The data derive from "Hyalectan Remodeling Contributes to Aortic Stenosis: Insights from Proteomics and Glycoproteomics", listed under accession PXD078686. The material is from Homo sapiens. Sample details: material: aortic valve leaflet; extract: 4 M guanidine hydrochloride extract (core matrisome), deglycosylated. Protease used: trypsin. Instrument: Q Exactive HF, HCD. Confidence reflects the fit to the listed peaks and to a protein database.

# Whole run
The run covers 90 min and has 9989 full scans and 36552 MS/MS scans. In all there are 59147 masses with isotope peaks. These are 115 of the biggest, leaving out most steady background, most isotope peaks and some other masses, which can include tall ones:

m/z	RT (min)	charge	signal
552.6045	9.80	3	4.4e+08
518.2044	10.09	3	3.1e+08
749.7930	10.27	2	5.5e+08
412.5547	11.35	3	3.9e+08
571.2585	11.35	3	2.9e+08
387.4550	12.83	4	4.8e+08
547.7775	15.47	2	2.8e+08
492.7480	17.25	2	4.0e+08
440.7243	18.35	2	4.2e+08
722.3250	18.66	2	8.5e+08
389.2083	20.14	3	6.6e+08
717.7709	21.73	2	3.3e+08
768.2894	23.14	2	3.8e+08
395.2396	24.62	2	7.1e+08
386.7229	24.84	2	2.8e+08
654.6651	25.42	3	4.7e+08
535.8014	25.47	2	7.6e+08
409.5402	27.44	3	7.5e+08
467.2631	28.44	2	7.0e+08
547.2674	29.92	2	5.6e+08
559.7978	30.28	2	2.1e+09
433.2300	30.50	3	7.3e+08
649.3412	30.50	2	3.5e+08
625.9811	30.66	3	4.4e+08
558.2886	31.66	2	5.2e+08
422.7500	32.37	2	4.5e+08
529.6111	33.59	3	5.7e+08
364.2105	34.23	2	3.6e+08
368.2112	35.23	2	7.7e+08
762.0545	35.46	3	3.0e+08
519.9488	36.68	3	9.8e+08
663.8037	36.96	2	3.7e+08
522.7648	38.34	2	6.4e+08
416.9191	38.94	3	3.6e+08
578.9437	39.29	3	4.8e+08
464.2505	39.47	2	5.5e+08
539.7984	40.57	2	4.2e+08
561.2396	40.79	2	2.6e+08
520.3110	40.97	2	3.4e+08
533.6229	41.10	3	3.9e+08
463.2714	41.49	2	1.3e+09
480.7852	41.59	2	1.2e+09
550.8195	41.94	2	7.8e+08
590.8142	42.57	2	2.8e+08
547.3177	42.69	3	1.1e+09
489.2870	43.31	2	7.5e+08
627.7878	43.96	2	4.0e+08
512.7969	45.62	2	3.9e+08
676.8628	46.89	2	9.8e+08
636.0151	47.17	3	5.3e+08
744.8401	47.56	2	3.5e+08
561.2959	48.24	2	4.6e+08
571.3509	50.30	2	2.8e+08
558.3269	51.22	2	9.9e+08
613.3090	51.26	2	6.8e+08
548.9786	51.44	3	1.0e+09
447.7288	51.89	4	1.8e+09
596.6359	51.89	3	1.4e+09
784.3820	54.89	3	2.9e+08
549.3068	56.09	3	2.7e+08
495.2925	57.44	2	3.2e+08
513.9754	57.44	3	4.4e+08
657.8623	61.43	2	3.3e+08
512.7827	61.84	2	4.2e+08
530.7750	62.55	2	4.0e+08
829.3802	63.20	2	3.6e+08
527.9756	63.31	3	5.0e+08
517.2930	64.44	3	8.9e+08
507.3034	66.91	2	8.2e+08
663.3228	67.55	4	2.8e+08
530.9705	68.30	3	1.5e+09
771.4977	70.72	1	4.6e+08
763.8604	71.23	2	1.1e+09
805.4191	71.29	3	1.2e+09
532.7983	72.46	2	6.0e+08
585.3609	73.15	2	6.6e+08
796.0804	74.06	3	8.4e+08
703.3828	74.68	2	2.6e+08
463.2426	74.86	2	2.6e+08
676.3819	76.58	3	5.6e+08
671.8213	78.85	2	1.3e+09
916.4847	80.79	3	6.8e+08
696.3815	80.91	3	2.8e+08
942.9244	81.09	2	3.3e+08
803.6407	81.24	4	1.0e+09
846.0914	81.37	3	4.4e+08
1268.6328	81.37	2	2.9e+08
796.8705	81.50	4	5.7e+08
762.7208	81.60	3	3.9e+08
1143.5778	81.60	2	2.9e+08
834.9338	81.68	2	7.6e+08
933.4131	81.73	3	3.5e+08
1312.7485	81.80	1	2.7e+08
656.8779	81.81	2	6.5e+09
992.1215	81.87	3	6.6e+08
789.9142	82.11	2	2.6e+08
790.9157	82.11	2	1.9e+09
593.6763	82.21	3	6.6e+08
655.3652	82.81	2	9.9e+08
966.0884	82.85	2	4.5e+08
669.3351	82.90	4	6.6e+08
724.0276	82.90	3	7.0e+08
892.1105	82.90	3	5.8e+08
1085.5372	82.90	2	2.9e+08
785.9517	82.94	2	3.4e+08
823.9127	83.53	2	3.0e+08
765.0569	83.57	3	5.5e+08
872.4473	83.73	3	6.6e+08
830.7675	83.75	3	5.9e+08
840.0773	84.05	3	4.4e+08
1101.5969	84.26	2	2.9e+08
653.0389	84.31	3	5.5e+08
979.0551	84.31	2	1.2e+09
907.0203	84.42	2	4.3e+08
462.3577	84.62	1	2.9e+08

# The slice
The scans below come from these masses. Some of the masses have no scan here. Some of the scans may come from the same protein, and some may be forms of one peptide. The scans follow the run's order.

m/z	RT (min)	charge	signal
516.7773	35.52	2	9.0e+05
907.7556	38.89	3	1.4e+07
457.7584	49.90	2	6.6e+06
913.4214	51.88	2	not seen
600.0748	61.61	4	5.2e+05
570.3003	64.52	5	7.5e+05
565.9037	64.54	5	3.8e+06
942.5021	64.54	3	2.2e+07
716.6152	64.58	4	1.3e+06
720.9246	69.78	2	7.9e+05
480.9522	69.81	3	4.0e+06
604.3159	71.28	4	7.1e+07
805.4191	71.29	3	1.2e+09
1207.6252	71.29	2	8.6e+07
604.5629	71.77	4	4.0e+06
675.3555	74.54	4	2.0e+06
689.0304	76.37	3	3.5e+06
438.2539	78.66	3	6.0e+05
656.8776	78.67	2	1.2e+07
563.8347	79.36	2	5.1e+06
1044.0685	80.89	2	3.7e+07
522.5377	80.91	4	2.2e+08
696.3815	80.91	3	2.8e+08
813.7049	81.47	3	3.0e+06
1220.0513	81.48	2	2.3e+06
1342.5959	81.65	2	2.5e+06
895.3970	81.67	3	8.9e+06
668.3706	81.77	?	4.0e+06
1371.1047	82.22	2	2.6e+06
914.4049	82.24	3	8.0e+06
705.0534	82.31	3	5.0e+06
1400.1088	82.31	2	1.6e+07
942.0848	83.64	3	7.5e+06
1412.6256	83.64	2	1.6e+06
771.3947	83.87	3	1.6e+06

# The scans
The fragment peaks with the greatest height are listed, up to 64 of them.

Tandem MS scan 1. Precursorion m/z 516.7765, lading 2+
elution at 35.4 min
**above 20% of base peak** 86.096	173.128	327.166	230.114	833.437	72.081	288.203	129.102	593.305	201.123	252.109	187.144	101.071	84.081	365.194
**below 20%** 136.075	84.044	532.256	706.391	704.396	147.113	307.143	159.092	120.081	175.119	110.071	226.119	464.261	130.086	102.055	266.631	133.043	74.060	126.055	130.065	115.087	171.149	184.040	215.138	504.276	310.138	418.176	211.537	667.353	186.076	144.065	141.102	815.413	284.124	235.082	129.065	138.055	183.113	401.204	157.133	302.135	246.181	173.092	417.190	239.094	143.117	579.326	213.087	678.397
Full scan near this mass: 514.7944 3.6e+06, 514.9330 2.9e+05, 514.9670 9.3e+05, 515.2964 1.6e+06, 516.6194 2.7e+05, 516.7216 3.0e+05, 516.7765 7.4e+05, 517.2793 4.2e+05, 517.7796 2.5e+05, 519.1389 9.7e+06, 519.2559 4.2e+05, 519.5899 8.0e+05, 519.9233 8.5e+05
Rank 1: NHLVEIPPN
Confidence: 0.99
Explained peaks: 230.11 is y2; 327.17 is y3; 252.11 is b2; 365.19 is b3; 464.26 is b4; 593.31 is b5; 706.39 is b6; 213.09 is y2-NH3; 310.14 is y3-NH3; 235.08 is b2-NH3; 678.40 is a6; 72.08 is immonium V; 84.04 is immonium E-H2O; 86.10 is immonium L/I; 102.06 is immonium E; 110.07 is immonium H

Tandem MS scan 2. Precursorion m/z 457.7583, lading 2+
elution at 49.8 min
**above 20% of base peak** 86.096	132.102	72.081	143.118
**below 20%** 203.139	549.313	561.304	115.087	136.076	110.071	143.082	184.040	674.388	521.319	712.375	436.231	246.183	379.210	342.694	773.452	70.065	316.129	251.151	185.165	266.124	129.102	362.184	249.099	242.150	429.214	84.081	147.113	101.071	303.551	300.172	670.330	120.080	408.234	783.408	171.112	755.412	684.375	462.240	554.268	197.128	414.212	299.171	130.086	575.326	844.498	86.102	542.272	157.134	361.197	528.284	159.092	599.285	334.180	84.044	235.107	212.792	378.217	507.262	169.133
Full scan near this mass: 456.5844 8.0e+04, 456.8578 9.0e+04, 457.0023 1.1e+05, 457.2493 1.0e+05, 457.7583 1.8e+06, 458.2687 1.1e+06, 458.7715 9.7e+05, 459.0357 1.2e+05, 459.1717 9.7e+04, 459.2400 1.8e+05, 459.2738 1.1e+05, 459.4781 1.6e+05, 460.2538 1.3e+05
Rank 1: GLQHLYAL
Confidence: 0.95
Explained peaks: 132.10 is y1; 203.14 is y2; 171.11 is b2; 299.17 is b3; 436.23 is b4; 549.31 is b5; 712.38 is b6; 783.41 is b7; 143.12 is a2; 408.23 is a4; 521.32 is a5; 235.11 is internal YA; 242.15 is internal LQ; 251.15 is internal HL; 266.12 is internal QH; 379.21 is internal LQH; 414.21 is internal HLY; 542.27 is internal QHLY; 84.04 is immonium Q-NH3; 86.10 is immonium L/I; 101.07 is immonium Q; 110.07 is immonium H; 136.08 is immonium Y

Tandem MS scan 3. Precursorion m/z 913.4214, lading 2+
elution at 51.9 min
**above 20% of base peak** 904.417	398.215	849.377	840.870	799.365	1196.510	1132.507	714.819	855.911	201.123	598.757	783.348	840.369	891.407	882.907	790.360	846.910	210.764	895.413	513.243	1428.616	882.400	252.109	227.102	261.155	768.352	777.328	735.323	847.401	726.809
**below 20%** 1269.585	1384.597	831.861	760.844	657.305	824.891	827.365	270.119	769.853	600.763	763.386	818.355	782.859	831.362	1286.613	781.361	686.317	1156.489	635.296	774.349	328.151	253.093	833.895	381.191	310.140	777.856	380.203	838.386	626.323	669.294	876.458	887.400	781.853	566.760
Rank 1: DLPETLNELHLDHNK + a calcium ion in place of two protons (+37.947 Da) (site open)
Confidence: 0.90
Explained peaks: 261.16 is y2; 398.22 is y3; 513.24 is y4; 626.32 is y5; 763.39 is y6; 876.46 is y7; 799.37 is y13++; 855.91 is y14++; 600.76 is b10++; 657.31 is b11++; 1428.62 is b12; 714.82 is b12++; 783.35 is b13++; 840.37 is b14++; 380.20 is y3-H2O; 381.19 is y3-NH3; 790.36 is y13-H2O++; 846.91 is y14-H2O++; 847.40 is y14-NH3++; 774.35 is b13-H2O++; 831.36 is b14-H2O++; 831.86 is b14-NH3++; 201.12 is a2; 904.42 is prec-H2O++; 252.11 is internal HN; 253.09 is internal DH; 840.87 is b14++ iso1

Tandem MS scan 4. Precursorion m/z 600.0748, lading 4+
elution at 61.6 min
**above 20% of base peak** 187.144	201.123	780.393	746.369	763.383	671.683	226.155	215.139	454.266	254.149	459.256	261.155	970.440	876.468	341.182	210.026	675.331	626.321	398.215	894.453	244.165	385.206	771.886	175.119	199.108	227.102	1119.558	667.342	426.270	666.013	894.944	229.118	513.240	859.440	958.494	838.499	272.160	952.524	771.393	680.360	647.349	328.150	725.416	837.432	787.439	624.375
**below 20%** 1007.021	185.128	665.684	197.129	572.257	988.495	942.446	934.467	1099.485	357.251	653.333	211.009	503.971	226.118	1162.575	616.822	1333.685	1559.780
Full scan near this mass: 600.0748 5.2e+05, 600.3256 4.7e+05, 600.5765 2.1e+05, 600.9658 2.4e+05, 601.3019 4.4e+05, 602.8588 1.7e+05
Relative to scan 3, the neutral mass is about 571.44 Da heavier. Shared peaks include that scan's y2, y3, y4, y5, y6 and y7.
Rank 1: LTGIPKDLPETLNELHLDHNK
Confidence: 0.99
Explained peaks: 261.16 is y2; 398.22 is y3; 513.24 is y4; 626.32 is y5; 763.38 is y6; 876.47 is y7; 1119.56 is y9; 616.82 is y10++; 1333.69 is y11; 667.34 is y11++; 1559.78 is y13; 780.39 is y13++; 894.45 is y15++; 958.49 is y16++; 1007.02 is y17++; 671.68 is y17+++; 215.14 is b2; 272.16 is b3; 725.42 is b7; 838.50 is b8; 859.44 is y7-NH3; 771.39 is y13-H2O++; 771.89 is y13-NH3++; 197.13 is b2-H2O; 254.15 is b3-H2O; 187.14 is a2; 244.17 is a3; 199.11 is internal PE-CO; 201.12 is internal DL-CO; 226.16 is internal PK; 227.10 is internal PE; 229.12 is internal DL; 328.15 is internal PET; 341.18 is internal PKD; 454.27 is internal IPKD; 680.36 is internal PKDLPE

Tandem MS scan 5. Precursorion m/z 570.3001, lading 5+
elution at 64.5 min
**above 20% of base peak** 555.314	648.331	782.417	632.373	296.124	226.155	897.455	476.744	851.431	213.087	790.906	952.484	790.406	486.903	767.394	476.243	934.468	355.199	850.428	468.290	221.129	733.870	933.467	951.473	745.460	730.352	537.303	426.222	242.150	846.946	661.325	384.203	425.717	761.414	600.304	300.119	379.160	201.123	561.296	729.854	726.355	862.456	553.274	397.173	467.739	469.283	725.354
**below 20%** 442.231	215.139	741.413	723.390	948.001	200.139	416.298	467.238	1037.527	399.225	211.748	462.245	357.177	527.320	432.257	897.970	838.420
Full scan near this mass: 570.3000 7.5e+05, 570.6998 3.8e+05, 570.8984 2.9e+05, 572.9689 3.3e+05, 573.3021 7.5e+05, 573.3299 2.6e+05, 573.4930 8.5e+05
Rank 1: SVPKEISPDTTLLDLQNNDISELRK, carrying a sodium ion in place of a proton (+21.982 Da) at an undetermined site
Confidence: 0.40
Explained peaks: 416.30 is y3; 632.37 is y5; 745.46 is y6; 733.87 is y12++; 790.41 is y13++; 846.95 is y14++; 948.00 is y16++; 741.41 is b7; 200.14 is y3-NH3++; 600.30 is y10-NH3++; 725.35 is y12-NH3++; 1037.53 is b10-NH3; 300.12 is internal SPD; 355.20 is internal PKE; 379.16 is internal D(+21.98)LQ; 555.31 is internal PKEIS; 790.91 is y13++ iso1

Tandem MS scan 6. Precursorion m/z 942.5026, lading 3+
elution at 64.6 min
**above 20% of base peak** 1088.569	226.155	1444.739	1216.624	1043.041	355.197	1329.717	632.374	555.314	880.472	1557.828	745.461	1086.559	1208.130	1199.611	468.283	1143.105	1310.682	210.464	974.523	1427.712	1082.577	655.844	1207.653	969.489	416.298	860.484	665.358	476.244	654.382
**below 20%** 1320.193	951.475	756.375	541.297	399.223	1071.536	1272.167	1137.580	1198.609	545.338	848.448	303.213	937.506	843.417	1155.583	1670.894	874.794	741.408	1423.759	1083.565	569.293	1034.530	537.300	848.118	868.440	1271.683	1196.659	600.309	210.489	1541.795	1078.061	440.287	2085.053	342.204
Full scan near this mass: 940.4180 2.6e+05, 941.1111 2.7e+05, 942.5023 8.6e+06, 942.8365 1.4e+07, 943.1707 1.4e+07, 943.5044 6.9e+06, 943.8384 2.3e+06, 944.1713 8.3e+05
Rank 1: SVPKEISPDTTLLDLQNNDISELRK
Confidence: 0.99
Explained peaks: 303.21 is y2; 416.30 is y3; 545.34 is y4; 632.37 is y5; 745.46 is y6; 860.48 is y7; 974.52 is y8; 1088.57 is y9; 1216.62 is y10; 1329.72 is y11; 665.36 is y11++; 1444.74 is y12; 1557.83 is y13; 1670.89 is y14; 2085.05 is y18; 1043.04 is y18++; 1086.56 is y19++; 1143.11 is y20++; 1271.68 is y22++; 848.12 is y22+++; 1320.19 is y23++; 541.30 is b5; 654.38 is b6; 741.41 is b7; 1155.58 is b11; 1071.54 is y9-NH3; 1198.61 is y10-H2O; 1199.61 is y10-NH3; 600.31 is y10-NH3++; 1427.71 is y12-NH3; 1034.53 is y18-NH3++; 1078.06 is y19-NH3++; 1137.58 is b11-H2O; 569.29 is b11-H2O++; 226.16 is internal PK; 342.20 is internal LLD; 355.20 is internal PKE; 468.28 is internal PKEI; 555.31 is internal PKEIS; 848.45 is y22+++ iso1

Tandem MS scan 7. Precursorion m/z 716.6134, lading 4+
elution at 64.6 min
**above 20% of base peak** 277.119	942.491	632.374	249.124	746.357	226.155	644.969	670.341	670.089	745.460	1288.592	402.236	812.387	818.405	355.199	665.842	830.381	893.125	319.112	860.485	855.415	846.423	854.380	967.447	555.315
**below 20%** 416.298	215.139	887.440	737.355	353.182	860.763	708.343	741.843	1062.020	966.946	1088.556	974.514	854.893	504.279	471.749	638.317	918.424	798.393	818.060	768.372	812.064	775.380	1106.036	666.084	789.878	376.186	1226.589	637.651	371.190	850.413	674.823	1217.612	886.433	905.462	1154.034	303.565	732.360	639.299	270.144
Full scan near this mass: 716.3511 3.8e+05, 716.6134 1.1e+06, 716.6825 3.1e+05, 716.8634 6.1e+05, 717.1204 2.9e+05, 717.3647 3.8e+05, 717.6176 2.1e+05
Relative to scan 6, this peptide measures about 37.94 Da heavier. Recurring here: that scan's y3, y5, y6, y7, y8 and y9. Shifted by that mass, divided by the ion's charge: scan 6's y18++ to 1062.02, y22+++ to 860.76.
Rank 1: SVPKEISPDTTLLDLQNNDISELRK plus a calcium ion in place of two protons (+37.947 Da), site not determined
Confidence: 0.90
Explained peaks: 416.30 is y3; 632.37 is y5; 745.46 is y6; 860.49 is y7; 974.51 is y8; 1088.56 is y9; 741.84 is y12++; 798.39 is y13++; 905.46 is y15++; 637.65 is y16+++; 1062.02 is y18++; 708.34 is y18+++; 737.36 is y19+++; 1226.59 is y21++; 818.06 is y21+++; 860.76 is y22+++; 893.13 is y23+++; 670.09 is y23++++; 789.88 is y13-NH3++; 846.42 is y14-NH3++; 1217.61 is y21-H2O++; 355.20 is internal PKE; 555.32 is internal PKEIS; 670.34 is y23++++ iso1

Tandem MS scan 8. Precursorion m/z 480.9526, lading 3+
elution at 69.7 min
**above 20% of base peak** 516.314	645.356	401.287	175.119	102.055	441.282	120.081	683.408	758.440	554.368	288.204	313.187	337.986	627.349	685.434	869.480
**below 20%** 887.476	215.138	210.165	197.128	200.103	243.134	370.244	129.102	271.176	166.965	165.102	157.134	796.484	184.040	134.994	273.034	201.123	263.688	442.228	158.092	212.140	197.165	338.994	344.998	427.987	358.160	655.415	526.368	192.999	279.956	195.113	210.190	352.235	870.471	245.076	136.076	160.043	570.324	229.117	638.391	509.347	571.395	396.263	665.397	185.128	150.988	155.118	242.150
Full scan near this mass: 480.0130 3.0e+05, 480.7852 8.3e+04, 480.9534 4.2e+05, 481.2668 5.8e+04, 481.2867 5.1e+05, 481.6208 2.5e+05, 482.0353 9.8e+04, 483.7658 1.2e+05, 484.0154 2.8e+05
Rank 1: KIQAIELEDLLR
Confidence: 0.99
Explained peaks: 175.12 is y1; 288.20 is y2; 401.29 is y3; 516.31 is y4; 645.36 is y5; 758.44 is y6; 887.48 is y7; 370.24 is b3; 441.28 is b4; 554.37 is b5; 683.41 is b6; 796.48 is b7; 158.09 is y1-NH3; 271.18 is y2-NH3; 627.35 is y5-H2O; 869.48 is y7-H2O; 352.24 is b3-H2O; 212.14 is b4-H2O++; 665.40 is b6-H2O; 526.37 is a5; 655.42 is a6; 157.13 is internal AI-CO; 185.13 is internal AI; 200.10 is internal QA; 201.12 is internal DL-CO; 215.14 is internal IE-CO; 229.12 is internal DL; 242.15 is internal IQ; 243.13 is internal IE; 245.08 is internal ED; 313.19 is internal IQA; 358.16 is internal LED; 442.23 is internal QAIE; 102.06 is immonium E

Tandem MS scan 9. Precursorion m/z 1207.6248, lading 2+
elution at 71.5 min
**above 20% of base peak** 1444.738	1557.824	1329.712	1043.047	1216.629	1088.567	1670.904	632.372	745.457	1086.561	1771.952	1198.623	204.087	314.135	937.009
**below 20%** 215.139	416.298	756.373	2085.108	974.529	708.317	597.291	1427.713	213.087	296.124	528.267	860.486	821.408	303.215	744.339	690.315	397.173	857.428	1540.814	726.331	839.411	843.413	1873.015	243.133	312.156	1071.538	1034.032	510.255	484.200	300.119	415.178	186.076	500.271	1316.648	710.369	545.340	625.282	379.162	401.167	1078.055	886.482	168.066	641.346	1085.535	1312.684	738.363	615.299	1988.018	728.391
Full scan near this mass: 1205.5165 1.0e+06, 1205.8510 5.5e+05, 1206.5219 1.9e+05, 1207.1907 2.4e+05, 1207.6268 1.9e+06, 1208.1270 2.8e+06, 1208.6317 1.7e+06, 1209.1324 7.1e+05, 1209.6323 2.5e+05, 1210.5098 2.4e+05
Against scan 6, this peptide measures about 411.25 Da lighter. Shared peaks include that scan's y9, y10, y11, y12, y13, y14, y18++ and y19++. Shifted by that mass: scan 6's b6 to 243.13 (b2 here), b11 to 744.34 (b7 here).
Rank 1: EISPDTTLLDLQNNDISELRK
Confidence: 0.99
Explained peaks: 303.22 is y2; 416.30 is y3; 545.34 is y4; 632.37 is y5; 745.46 is y6; 860.49 is y7; 974.53 is y8; 1088.57 is y9; 1216.63 is y10; 1329.71 is y11; 1444.74 is y12; 1557.82 is y13; 1670.90 is y14; 1771.95 is y15; 886.48 is y15++; 1873.02 is y16; 937.01 is y16++; 1988.02 is y17; 1043.05 is y18++; 1086.56 is y19++; 243.13 is b2; 744.34 is b7; 857.43 is b8; 1085.54 is b10; 1198.62 is b11; 1071.54 is y9-NH3; 1312.68 is y11-NH3; 1427.71 is y12-NH3; 1540.81 is y13-NH3; 1034.03 is y18-H2O++; 1078.06 is y19-NH3++; 312.16 is b3-H2O; 625.28 is b6-H2O; 726.33 is b7-H2O; 839.41 is b8-H2O; 215.14 is a2; 213.09 is internal PD; 296.12 is internal PDT-H2O; 300.12 is internal SPD; 314.14 is internal PDT; 401.17 is internal SPDT; 528.27 is internal PDTTL

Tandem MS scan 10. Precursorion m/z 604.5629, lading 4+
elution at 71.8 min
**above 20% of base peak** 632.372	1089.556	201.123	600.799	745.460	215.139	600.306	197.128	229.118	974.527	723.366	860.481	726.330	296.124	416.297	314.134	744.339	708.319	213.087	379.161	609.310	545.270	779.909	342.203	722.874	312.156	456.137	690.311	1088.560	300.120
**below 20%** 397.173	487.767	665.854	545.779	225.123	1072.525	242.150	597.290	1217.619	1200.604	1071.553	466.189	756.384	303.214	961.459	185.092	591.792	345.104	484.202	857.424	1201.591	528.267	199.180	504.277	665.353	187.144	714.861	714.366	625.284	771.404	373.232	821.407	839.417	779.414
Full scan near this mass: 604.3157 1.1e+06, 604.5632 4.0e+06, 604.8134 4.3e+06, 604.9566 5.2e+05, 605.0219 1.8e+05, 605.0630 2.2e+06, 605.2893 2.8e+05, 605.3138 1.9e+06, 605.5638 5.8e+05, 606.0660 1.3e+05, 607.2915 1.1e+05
Against scan 9, this peptide measures about 0.99 Da heavier. The peaks in common include that scan's b7, b8, y2, y3, y5, y6, y7 and y8. Shifted by that mass: that scan's y9 to 1089.56, y10 to 1217.62.
Rank 1: EISPDTTLLDLQN(+0.98)NDISELRK
Confidence: 0.98
Explained peaks: 303.21 is y2; 416.30 is y3; 632.37 is y5; 745.46 is y6; 373.23 is y6++; 860.48 is y7; 974.53 is y8; 487.77 is y8++; 1089.56 is y9; 1217.62 is y10; 609.31 is y10++; 665.85 is y11++; 723.37 is y12++; 779.91 is y13++; 744.34 is b7; 857.42 is b8; 1071.55 is y9-H2O; 1072.53 is y9-NH3; 600.80 is y10-NH3++; 714.37 is y12-H2O++; 714.86 is y12-NH3++; 771.40 is y13-NH3++; 225.12 is b2-H2O; 312.16 is b3-H2O; 625.28 is b6-H2O; 726.33 is b7-H2O; 839.42 is b8-H2O; 215.14 is a2; 600.31 is prec-NH3++++; 185.09 is internal SP; 201.12 is internal IS; 213.09 is internal PD; 229.12 is internal LD; 242.15 is internal LQ; 296.12 is internal PDT-H2O; 300.12 is internal SPD; 314.13 is internal PDT; 342.20 is internal LLD; 345.10 is internal N(+0.98)ND; 528.27 is internal PDTTL

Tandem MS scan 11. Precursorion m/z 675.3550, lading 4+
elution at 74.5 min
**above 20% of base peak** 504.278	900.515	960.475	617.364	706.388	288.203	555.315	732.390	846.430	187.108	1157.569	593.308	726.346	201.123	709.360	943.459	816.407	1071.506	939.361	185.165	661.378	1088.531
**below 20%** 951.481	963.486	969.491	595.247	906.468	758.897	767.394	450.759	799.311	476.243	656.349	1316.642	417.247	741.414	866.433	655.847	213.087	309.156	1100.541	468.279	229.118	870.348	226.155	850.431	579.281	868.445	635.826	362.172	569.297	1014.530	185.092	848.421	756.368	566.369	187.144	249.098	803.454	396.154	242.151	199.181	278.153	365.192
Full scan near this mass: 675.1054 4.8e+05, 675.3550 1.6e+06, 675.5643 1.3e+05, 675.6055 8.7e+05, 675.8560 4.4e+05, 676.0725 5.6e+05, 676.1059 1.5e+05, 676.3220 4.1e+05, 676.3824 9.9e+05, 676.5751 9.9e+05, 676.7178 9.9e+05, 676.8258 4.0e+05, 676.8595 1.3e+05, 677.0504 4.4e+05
Rank 1: SVPKEISPDTTLLDLQNNDISELR via the M+1 peak
Confidence: 0.90
Explained peaks: 288.20 is y2; 417.25 is y3; 504.28 is y4; 617.36 is y5; 732.39 is y6; 846.43 is y7; 960.48 is y8; 1088.53 is y9; 1316.64 is y11; 187.11 is b2; 741.41 is b7; 1071.51 is y9-NH3; 569.30 is b11-H2O++; 468.28 is internal PKEI; 555.32 is internal PKEIS

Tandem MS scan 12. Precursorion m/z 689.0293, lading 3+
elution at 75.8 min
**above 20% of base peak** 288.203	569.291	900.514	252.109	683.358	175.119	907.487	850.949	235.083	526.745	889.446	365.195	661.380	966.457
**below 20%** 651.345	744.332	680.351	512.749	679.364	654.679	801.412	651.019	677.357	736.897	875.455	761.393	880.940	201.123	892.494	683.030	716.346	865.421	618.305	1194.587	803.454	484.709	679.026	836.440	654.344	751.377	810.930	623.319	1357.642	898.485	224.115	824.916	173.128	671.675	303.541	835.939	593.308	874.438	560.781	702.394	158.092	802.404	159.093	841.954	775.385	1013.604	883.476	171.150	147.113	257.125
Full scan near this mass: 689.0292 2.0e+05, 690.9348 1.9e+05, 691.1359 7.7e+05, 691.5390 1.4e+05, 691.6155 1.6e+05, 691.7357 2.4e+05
Rank 1: not identified

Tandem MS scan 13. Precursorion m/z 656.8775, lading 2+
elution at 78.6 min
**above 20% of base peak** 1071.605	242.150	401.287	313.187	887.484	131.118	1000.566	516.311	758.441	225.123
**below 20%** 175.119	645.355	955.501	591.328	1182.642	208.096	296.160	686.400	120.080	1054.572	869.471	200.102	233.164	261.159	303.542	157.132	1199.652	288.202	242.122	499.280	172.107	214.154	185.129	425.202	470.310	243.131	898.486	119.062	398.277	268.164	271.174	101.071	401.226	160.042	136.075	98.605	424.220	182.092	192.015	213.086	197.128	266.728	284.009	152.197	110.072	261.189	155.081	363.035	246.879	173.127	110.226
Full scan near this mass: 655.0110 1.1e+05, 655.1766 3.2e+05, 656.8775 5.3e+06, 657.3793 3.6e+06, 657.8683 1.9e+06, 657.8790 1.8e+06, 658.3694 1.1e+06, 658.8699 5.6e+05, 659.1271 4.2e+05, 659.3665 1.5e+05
Compared with scan 8, this peptide measures about 128.10 Da lighter. Shared peaks include that scan's y1, y2, y3, y4, y5, y6 and y7. Moved by the same mass: that scan's b3 to 242.15 (b2 here), b4 to 313.19 (b3 here).
Rank 1: IQAIELEDLLR
Confidence: 0.99
Explained peaks: 175.12 is y1; 288.20 is y2; 401.29 is y3; 516.31 is y4; 645.36 is y5; 758.44 is y6; 887.48 is y7; 1000.57 is y8; 1071.61 is y9; 1199.65 is y10; 242.15 is b2; 313.19 is b3; 271.17 is y2-NH3; 869.47 is y7-H2O; 1054.57 is y9-NH3; 1182.64 is y10-NH3; 591.33 is y10-H2O++; 225.12 is b2-NH3; 296.16 is b3-NH3; 214.15 is a2; 157.13 is internal AI-CO; 172.11 is internal QA-CO; 185.13 is internal AI; 200.10 is internal QA; 101.07 is immonium Q

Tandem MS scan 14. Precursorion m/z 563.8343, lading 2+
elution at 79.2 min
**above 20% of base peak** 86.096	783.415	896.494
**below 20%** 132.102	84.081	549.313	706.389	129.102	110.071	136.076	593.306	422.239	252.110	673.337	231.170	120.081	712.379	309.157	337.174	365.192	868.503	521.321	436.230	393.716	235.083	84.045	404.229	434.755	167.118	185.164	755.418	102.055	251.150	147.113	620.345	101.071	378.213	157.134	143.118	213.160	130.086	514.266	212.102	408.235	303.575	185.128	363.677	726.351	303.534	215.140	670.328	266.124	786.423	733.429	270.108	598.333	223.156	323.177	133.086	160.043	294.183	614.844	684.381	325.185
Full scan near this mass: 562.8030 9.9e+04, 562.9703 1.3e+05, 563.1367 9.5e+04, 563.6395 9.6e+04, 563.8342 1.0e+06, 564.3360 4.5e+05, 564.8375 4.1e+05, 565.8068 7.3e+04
Relative to scan 2, the neutral mass is about 212.15 Da heavier. Recurring here: that scan's b4, b5, b6, b7 and y1.
Rank 1: GLQHLYALVL
Confidence: 0.99
Explained peaks: 132.10 is y1; 231.17 is y2; 436.23 is b4; 549.31 is b5; 712.38 is b6; 783.42 is b7; 896.49 is b8; 213.16 is y2-H2O; 143.12 is a2; 408.24 is a4; 521.32 is a5; 684.38 is a6; 755.42 is a7; 868.50 is a8; 157.13 is internal AL-CO; 185.13 is internal AL; 223.16 is internal HL-CO; 251.15 is internal HL; 266.12 is internal QH; 84.05 is immonium Q-NH3; 86.10 is immonium L/I; 101.07 is immonium Q; 110.07 is immonium H; 136.08 is immonium Y

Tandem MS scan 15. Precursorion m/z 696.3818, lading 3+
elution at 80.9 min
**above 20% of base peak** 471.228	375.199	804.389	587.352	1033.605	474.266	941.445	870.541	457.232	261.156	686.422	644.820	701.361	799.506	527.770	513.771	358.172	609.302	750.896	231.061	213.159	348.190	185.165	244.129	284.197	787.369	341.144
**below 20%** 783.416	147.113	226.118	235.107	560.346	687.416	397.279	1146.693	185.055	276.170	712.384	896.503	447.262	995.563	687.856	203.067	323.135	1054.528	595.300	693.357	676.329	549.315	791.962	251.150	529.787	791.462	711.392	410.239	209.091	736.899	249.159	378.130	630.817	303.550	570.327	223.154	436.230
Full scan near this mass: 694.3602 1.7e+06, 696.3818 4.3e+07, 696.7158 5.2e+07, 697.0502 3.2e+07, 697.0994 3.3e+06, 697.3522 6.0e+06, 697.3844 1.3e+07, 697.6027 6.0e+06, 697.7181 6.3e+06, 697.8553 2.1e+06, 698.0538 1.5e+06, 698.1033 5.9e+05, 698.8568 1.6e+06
Rank 1: DDFKGLQHLYALVLVNNK
Confidence: 0.99
Explained peaks: 147.11 is y1; 261.16 is y2; 375.20 is y3; 474.27 is y4; 587.35 is y5; 686.42 is y6; 799.51 is y7; 870.54 is y8; 1033.61 is y9; 1146.69 is y10; 791.46 is y14++; 231.06 is b2; 378.13 is b3; 676.33 is b6; 804.39 is b7; 941.45 is b8; 471.23 is b8++; 1054.53 is b9; 527.77 is b9++; 609.30 is b10++; 644.82 is b11++; 701.36 is b12++; 750.90 is b13++; 244.13 is y2-NH3; 358.17 is y3-NH3; 570.33 is y5-NH3; 787.37 is b7-NH3; 203.07 is a2; 185.17 is internal LV-CO; 213.16 is internal LV; 223.15 is internal HL-CO; 235.11 is internal YA; 251.15 is internal HL; 276.17 is internal FK; 284.20 is internal ALV; 348.19 is internal LYA; 397.28 is internal ALVL; 436.23 is internal GLQH; 447.26 is internal YALV; 791.96 is y14++ iso1

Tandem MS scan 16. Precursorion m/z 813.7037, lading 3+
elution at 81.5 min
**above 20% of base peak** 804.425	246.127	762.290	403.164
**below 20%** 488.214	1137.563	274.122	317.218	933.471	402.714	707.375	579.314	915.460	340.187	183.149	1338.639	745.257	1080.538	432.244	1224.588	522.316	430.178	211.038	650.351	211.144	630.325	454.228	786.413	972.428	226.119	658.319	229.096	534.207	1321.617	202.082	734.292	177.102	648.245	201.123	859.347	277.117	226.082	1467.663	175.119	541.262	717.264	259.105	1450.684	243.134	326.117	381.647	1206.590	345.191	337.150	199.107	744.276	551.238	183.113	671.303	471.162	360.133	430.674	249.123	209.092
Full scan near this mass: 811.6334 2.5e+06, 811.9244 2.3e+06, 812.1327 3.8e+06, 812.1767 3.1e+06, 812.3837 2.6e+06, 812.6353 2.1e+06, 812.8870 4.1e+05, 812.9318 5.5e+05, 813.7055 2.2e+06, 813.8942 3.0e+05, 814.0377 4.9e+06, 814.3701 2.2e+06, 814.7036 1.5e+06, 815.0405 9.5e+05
Rank 1: C(+57.02)IEMGGNPLENSGFEPGAFDGLK
Confidence: 0.99
Explained peaks: 317.22 is y3; 432.24 is y4; 579.31 is y5; 650.35 is y6; 707.38 is y7; 804.43 is y8; 402.71 is y8++; 933.47 is y9; 1080.54 is y10; 1137.56 is y11; 1224.59 is y12; 1338.64 is y13; 1467.66 is y14; 274.12 is b2; 403.16 is b3; 534.21 is b4; 648.25 is b6; 762.29 is b7; 859.35 is b8; 972.43 is b9; 786.41 is y8-H2O; 915.46 is y9-H2O; 1206.59 is y12-H2O; 1321.62 is y13-NH3; 744.28 is b7-H2O; 745.26 is b7-NH3; 246.13 is a2; 734.29 is a7; 183.15 is internal PL-CO; 202.08 is internal NS; 211.14 is internal PL; 226.12 is internal PGA; 243.13 is internal IE; 249.12 is internal FE-CO; 259.11 is internal NSG; 277.12 is internal FE; 340.19 is internal PLE; 360.13 is internal MGGN; 454.23 is internal NPLE; 488.21 is internal PGAFD; 541.26 is internal PLENS

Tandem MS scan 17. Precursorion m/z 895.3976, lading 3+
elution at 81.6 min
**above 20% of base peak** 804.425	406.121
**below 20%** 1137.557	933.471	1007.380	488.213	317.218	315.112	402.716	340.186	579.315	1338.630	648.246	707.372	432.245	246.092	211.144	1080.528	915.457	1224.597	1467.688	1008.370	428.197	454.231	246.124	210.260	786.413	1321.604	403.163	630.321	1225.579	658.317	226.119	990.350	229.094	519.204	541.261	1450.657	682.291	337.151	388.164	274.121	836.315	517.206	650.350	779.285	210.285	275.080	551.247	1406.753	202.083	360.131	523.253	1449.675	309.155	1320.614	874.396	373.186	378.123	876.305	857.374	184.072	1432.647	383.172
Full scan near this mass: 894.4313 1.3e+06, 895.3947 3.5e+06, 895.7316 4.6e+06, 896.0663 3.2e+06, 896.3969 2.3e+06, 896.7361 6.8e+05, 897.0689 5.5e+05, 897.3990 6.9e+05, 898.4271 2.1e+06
Compared with scan 16, this peptide measures about 245.08 Da heavier. Recurring here: scan 16's y8, y8++, y9, y10, y11, y12, y13 and y14. Shifted by that mass: scan 16's b2 to 519.20 (b4 here), b3 to 648.25 (b5 here), b4 to 779.29 (b6 here), b7 to 1007.38 (b9 here).
Rank 1: MNC(+57.02)IEMGGNPLENSGFEPGAFDGLK
Confidence: 0.99
Explained peaks: 317.22 is y3; 432.25 is y4; 579.32 is y5; 650.35 is y6; 707.37 is y7; 804.43 is y8; 402.72 is y8++; 933.47 is y9; 1080.53 is y10; 1137.56 is y11; 1224.60 is y12; 1338.63 is y13; 1467.69 is y14; 246.09 is b2; 406.12 is b3; 519.20 is b4; 648.25 is b5; 779.29 is b6; 836.32 is b7; 1007.38 is b9; 786.41 is y8-H2O; 915.46 is y9-H2O; 1320.61 is y13-H2O; 1321.60 is y13-NH3; 1449.68 is y14-H2O; 1450.66 is y14-NH3; 876.31 is b8-NH3; 990.35 is b9-NH3; 378.12 is a3; 184.07 is internal NS-H2O; 202.08 is internal NS; 211.14 is internal PL; 226.12 is internal PGA; 229.09 is internal GGN; 274.12 is internal C(+57.02)I; 275.08 is internal NC(+57.02); 340.19 is internal PLE; 360.13 is internal MGGN; 373.19 is internal PGAF; 388.16 is internal NC(+57.02)I; 403.16 is internal C(+57.02)IE; 454.23 is internal NPLE; 488.21 is internal PGAFD; 517.21 is internal NC(+57.02)IE; 541.26 is internal PLENS

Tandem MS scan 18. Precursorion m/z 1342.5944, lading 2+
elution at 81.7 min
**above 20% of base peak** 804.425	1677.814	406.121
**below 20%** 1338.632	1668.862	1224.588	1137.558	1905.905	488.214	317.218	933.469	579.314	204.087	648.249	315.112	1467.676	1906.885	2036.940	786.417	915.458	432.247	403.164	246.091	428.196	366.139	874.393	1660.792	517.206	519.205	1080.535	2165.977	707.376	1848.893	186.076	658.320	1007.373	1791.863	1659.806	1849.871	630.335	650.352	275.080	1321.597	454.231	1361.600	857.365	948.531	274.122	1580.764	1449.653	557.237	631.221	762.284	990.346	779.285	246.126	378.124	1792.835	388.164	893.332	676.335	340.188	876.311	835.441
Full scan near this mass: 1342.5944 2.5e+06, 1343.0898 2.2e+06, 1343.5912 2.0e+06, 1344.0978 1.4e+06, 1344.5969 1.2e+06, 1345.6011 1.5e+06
The same neutral mass as scan 17, in a different charge state and at about the same time. Shared peaks include that scan's y7, y8, y9, y10, y11, y12, y13 and y14.
Rank 1: MNC(+57.02)IEMGGNPLENSGFEPGAFDGLK
Confidence: 0.99
Explained peaks: 317.22 is y3; 432.25 is y4; 579.31 is y5; 650.35 is y6; 707.38 is y7; 804.43 is y8; 933.47 is y9; 1080.54 is y10; 1137.56 is y11; 1224.59 is y12; 1338.63 is y13; 1467.68 is y14; 1580.76 is y15; 1677.81 is y16; 1791.86 is y17; 1848.89 is y18; 1905.91 is y19; 2036.94 is y20; 2165.98 is y21; 246.09 is b2; 406.12 is b3; 519.21 is b4; 648.25 is b5; 779.29 is b6; 893.33 is b8; 1007.37 is b9; 786.42 is y8-H2O; 915.46 is y9-H2O; 1321.60 is y13-NH3; 1449.65 is y14-H2O; 1659.81 is y16-H2O; 1660.79 is y16-NH3; 631.22 is b5-NH3; 876.31 is b8-NH3; 990.35 is b9-NH3; 378.12 is a3; 246.13 is internal C(+57.02)I-CO; 274.12 is internal C(+57.02)I; 275.08 is internal NC(+57.02); 340.19 is internal PLE; 388.16 is internal NC(+57.02)I; 403.16 is internal C(+57.02)IE; 454.23 is internal NPLE; 488.21 is internal PGAFD; 517.21 is internal NC(+57.02)IE

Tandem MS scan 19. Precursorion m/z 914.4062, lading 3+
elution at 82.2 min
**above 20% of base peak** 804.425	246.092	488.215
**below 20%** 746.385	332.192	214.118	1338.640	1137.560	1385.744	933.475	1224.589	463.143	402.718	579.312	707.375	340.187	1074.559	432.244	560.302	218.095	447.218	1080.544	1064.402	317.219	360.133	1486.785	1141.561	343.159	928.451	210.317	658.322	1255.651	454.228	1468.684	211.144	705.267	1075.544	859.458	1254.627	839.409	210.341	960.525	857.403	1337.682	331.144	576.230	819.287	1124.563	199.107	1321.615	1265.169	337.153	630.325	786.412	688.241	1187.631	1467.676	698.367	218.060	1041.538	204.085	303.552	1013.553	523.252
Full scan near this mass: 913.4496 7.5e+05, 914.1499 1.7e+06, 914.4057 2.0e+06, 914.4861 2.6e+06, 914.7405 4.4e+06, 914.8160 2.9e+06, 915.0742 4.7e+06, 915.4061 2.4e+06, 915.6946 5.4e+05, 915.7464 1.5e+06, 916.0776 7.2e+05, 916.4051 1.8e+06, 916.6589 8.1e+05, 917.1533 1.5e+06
Relative to scan 18, this peptide measures about 57.02 Da heavier. Shared peaks include scan 18's y7, y8, y9, y10, y11, y12, y13 and y14. Moved by the same mass: that scan's b3 to 463.14 (b4 here), b4 to 576.23 (b5 here), b5 to 705.27 (b6 here), b9 to 1064.40 (b10 here).
Rank 1: NMNCIEMGGNPLENSGFEPGAFDGLK
Confidence: 0.99
Explained peaks: 317.22 is y3; 432.24 is y4; 579.31 is y5; 707.38 is y7; 804.43 is y8; 402.72 is y8++; 933.48 is y9; 1080.54 is y10; 1137.56 is y11; 1224.59 is y12; 1338.64 is y13; 1467.68 is y14; 839.41 is y16++; 246.09 is b2; 360.13 is b3; 463.14 is b4; 576.23 is b5; 705.27 is b6; 1064.40 is b10; 786.41 is y8-H2O; 1321.62 is y13-NH3; 688.24 is b6-NH3; 819.29 is b7-NH3; 218.10 is a2; 211.14 is internal PL; 218.06 is internal NC; 331.14 is internal NCI; 340.19 is internal PLE; 454.23 is internal NPLE; 488.22 is internal PGAFD

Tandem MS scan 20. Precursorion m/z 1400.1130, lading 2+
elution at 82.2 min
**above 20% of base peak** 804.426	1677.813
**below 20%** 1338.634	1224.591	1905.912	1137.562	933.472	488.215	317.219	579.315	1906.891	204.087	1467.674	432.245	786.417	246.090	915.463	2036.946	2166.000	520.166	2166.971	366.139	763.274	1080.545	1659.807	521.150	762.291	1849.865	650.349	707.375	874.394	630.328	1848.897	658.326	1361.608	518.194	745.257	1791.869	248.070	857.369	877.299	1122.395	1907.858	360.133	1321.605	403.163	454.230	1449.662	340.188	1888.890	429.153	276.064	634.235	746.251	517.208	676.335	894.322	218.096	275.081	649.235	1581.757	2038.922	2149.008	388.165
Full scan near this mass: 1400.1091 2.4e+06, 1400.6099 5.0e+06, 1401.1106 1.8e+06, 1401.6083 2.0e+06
Relative to scan 19, the neutral mass is about 58.01 Da heavier. The peaks in common include that scan's y7, y8, y9, y10, y11, y12, y13 and y14. Shifted by that mass: that scan's b4 to 521.15, b5 to 634.24, b6 to 763.27, b10 to 1122.40.
Rank 1: NMN(+0.98)C(+57.02)IEMGGNPLENSGFEPGAFDGLK
Confidence: 0.75
Close rivals: N(+0.98)MNC(+57.02)IEMGGNPLENSGFEPGAFDGLK, 0.05
These differ only in where the modification sits.
Explained peaks for the leading candidate: 317.22 is y3; 432.25 is y4; 579.32 is y5; 650.35 is y6; 707.38 is y7; 804.43 is y8; 933.47 is y9; 1080.55 is y10; 1137.56 is y11; 1224.59 is y12; 1338.63 is y13; 1467.67 is y14; 1677.81 is y16; 1791.87 is y17; 1848.90 is y18; 1905.91 is y19; 2036.95 is y20; 2166.00 is y21; 246.09 is b2; 521.15 is b4; 634.24 is b5; 763.27 is b6; 894.32 is b7; 1122.40 is b10; 786.42 is y8-H2O; 915.46 is y9-H2O; 1321.61 is y13-NH3; 1449.66 is y14-H2O; 1659.81 is y16-H2O; 1888.89 is y19-NH3; 745.26 is b6-H2O; 746.25 is b6-NH3; 877.30 is b7-NH3; 218.10 is a2; 248.07 is internal N(+0.98)C(+57.02)-CO; 276.06 is internal N(+0.98)C(+57.02); 340.19 is internal PLE; 360.13 is internal MGGN; 403.16 is internal C(+57.02)IE; 454.23 is internal NPLE; 488.22 is internal PGAFD; 518.19 is internal N(+0.98)C(+57.02)IE

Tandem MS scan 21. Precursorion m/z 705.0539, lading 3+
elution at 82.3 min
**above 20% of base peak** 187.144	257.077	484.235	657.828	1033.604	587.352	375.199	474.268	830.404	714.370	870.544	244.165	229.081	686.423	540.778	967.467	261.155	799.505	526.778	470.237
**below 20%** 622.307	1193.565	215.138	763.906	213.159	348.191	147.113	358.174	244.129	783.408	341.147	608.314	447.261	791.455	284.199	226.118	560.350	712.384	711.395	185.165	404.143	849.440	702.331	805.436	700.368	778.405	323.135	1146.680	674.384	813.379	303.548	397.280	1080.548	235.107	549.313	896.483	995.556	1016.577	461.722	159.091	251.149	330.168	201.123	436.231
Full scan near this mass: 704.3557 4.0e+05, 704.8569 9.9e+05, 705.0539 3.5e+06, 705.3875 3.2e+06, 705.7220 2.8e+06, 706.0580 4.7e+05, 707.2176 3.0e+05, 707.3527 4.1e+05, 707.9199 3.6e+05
Relative to scan 15, this peptide measures about 26.02 Da heavier. Recurring here: that scan's y4, y5, y6, y7, y8, y9, y10 and y14++. Moved by the same mass, divided by the ion's charge: that scan's b2 to 257.08, b3 to 404.14, b7 to 830.40, b8 to 967.47, b8++ to 484.24.
Rank 1: (+26.02)-DDFKGLQHLYALVLVNNK
Confidence: 0.70
Explained peaks: 147.11 is y1; 261.16 is y2; 375.20 is y3; 474.27 is y4; 587.35 is y5; 686.42 is y6; 799.51 is y7; 870.54 is y8; 1033.60 is y9; 1146.68 is y10; 791.46 is y14++; 257.08 is b2; 404.14 is b3; 830.40 is b7; 967.47 is b8; 484.24 is b8++; 1080.55 is b9; 540.78 is b9++; 622.31 is b10++; 657.83 is b11++; 714.37 is b12++; 763.91 is b13++; 244.13 is y2-NH3; 358.17 is y3-NH3; 1016.58 is y9-NH3; 813.38 is b7-NH3; 229.08 is a2; 185.17 is internal LV-CO; 213.16 is internal LV; 235.11 is internal YA; 251.15 is internal HL; 284.20 is internal ALV; 348.19 is internal LYA; 397.28 is internal ALVL; 436.23 is internal GLQH; 447.26 is internal YALV

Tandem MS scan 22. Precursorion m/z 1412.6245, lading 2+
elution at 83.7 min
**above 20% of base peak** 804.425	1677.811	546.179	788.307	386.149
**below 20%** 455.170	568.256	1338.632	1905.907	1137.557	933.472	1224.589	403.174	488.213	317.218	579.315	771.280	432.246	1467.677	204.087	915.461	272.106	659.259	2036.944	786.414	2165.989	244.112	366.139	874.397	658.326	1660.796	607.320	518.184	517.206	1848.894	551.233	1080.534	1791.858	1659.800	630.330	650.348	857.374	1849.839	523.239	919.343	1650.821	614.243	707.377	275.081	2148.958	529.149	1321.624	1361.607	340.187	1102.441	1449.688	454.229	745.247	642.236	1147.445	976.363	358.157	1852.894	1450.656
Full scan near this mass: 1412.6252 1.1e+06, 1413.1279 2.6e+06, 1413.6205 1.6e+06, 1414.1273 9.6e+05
Against scan 19, this peptide measures about 83.04 Da heavier. Recurring here: that scan's y7, y8, y9, y10, y11, y12, y13 and y14. Shifted by that mass: scan 19's b4 to 546.18, b5 to 659.26, b6 to 788.31, b10 to 1147.45.
Rank 1: (+26.02)-NMNC(+57.02)IEMGGNPLENSGFEPGAFDGLK
Confidence: 0.85
Explained peaks: 317.22 is y3; 432.25 is y4; 579.32 is y5; 650.35 is y6; 707.38 is y7; 804.43 is y8; 933.47 is y9; 1080.53 is y10; 1137.56 is y11; 1224.59 is y12; 1338.63 is y13; 1467.68 is y14; 1677.81 is y16; 1791.86 is y17; 1848.89 is y18; 1905.91 is y19; 2036.94 is y20; 2165.99 is y21; 272.11 is b2; 386.15 is b3; 546.18 is b4; 659.26 is b5; 788.31 is b6; 919.34 is b7; 976.36 is b8; 1147.45 is b10; 786.41 is y8-H2O; 915.46 is y9-H2O; 1450.66 is y14-NH3; 1659.80 is y16-H2O; 1660.80 is y16-NH3; 2148.96 is y21-NH3; 529.15 is b4-NH3; 642.24 is b5-NH3; 771.28 is b6-NH3; 244.11 is a2; 358.16 is a3; 518.18 is a4; 275.08 is internal NC(+57.02); 340.19 is internal PLE; 454.23 is internal NPLE; 488.21 is internal PGAFD; 517.21 is internal NC(+57.02)IE

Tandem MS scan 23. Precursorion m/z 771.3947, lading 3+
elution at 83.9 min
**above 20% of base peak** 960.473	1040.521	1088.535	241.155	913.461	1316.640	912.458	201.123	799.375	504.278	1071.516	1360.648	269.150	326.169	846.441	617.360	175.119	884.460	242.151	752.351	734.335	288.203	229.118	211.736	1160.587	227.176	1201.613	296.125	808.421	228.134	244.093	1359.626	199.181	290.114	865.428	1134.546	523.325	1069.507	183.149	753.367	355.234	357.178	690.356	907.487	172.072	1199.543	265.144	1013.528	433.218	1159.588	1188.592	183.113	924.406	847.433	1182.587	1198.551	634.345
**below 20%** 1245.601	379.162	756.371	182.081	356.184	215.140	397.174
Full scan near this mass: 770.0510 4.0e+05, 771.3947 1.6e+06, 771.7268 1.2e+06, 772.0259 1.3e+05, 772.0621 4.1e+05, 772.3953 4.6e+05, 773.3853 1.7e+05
Rank 1: (+26.02)-EISPDTTLLDLQNNDISELR
Confidence: 0.75
Explained peaks: 175.12 is y1; 288.20 is y2; 504.28 is y4; 617.36 is y5; 846.44 is y7; 960.47 is y8; 1088.54 is y9; 1201.61 is y10; 1316.64 is y11; 269.15 is b2; 356.18 is b3; 1071.52 is y9-NH3; 752.35 is b7-H2O; 865.43 is b8-H2O; 241.16 is a2; 357.18 is internal DLQ

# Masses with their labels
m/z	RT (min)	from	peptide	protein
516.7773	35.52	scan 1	NHLVEIPPN	BGN
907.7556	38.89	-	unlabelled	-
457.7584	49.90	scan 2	GLQHLYAL	BGN
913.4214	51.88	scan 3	DLPETLNELHLDHNK and a calcium ion in place of two protons (+37.947 Da), position not fixed by the fragments	BGN
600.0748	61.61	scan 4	LTGIPKDLPETLNELHLDHNK	BGN
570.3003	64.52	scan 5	SVPKEISPDTTLLDLQNNDISELRK with a sodium ion in place of a proton (+21.982 Da); the site is not settled (only a guess)	BGN, if the peptide is right
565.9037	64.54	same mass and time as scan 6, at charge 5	SVPKEISPDTTLLDLQNNDISELRK	BGN
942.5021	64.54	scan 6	SVPKEISPDTTLLDLQNNDISELRK	BGN
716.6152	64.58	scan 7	SVPKEISPDTTLLDLQNNDISELRK + a calcium ion in place of two protons (+37.947 Da) (site open)	BGN
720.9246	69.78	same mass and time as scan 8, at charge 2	KIQAIELEDLLR	BGN
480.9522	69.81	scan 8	KIQAIELEDLLR	BGN
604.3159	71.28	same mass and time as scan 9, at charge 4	EISPDTTLLDLQNNDISELRK	BGN
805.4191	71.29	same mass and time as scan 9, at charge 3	EISPDTTLLDLQNNDISELRK	BGN
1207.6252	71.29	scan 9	EISPDTTLLDLQNNDISELRK	BGN
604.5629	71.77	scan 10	EISPDTTLLDLQN(+0.98)NDISELRK	BGN
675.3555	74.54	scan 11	SVPKEISPDTTLLDLQNNDISELR via the M+1 peak	BGN
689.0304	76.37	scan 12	unlabelled	-
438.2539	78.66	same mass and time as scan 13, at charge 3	IQAIELEDLLR	BGN
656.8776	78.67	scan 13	IQAIELEDLLR	BGN
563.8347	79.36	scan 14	GLQHLYALVL	BGN
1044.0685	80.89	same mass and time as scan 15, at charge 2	DDFKGLQHLYALVLVNNK	BGN
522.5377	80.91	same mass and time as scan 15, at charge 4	DDFKGLQHLYALVLVNNK	BGN
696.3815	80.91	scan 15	DDFKGLQHLYALVLVNNK	BGN
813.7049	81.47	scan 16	C(+57.02)IEMGGNPLENSGFEPGAFDGLK	BGN
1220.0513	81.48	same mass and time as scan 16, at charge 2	C(+57.02)IEMGGNPLENSGFEPGAFDGLK	BGN
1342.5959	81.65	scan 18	MNC(+57.02)IEMGGNPLENSGFEPGAFDGLK	BGN
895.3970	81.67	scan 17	MNC(+57.02)IEMGGNPLENSGFEPGAFDGLK	BGN
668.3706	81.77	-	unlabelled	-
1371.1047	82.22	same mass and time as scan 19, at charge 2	NMNCIEMGGNPLENSGFEPGAFDGLK	BGN
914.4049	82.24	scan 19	NMNCIEMGGNPLENSGFEPGAFDGLK	BGN
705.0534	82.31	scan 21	(+26.02)-DDFKGLQHLYALVLVNNK (uncertain)	BGN, if the peptide is right
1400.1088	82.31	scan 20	NMN(+0.98)C(+57.02)IEMGGNPLENSGFEPGAFDGLK (uncertain)	BGN, if the peptide is right
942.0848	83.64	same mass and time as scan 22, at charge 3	(+26.02)-NMNC(+57.02)IEMGGNPLENSGFEPGAFDGLK	BGN
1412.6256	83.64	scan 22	(+26.02)-NMNC(+57.02)IEMGGNPLENSGFEPGAFDGLK	BGN
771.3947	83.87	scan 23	(+26.02)-EISPDTTLLDLQNNDISELR (uncertain)	BGN, if the peptide is right

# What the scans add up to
- Scans 1, 2, 3, 4, 6, 7, 8, 9, 10, 11, 13, 14, 15, 16, 17, 18, 19 and 22: 14 peptides of Biglycan (BGN, P21810). These scans cover residues 83-125, 148-156, 184-209 and 220-251 of its 368 residues. Scans 5, 20, 21 and 23 may belong here too.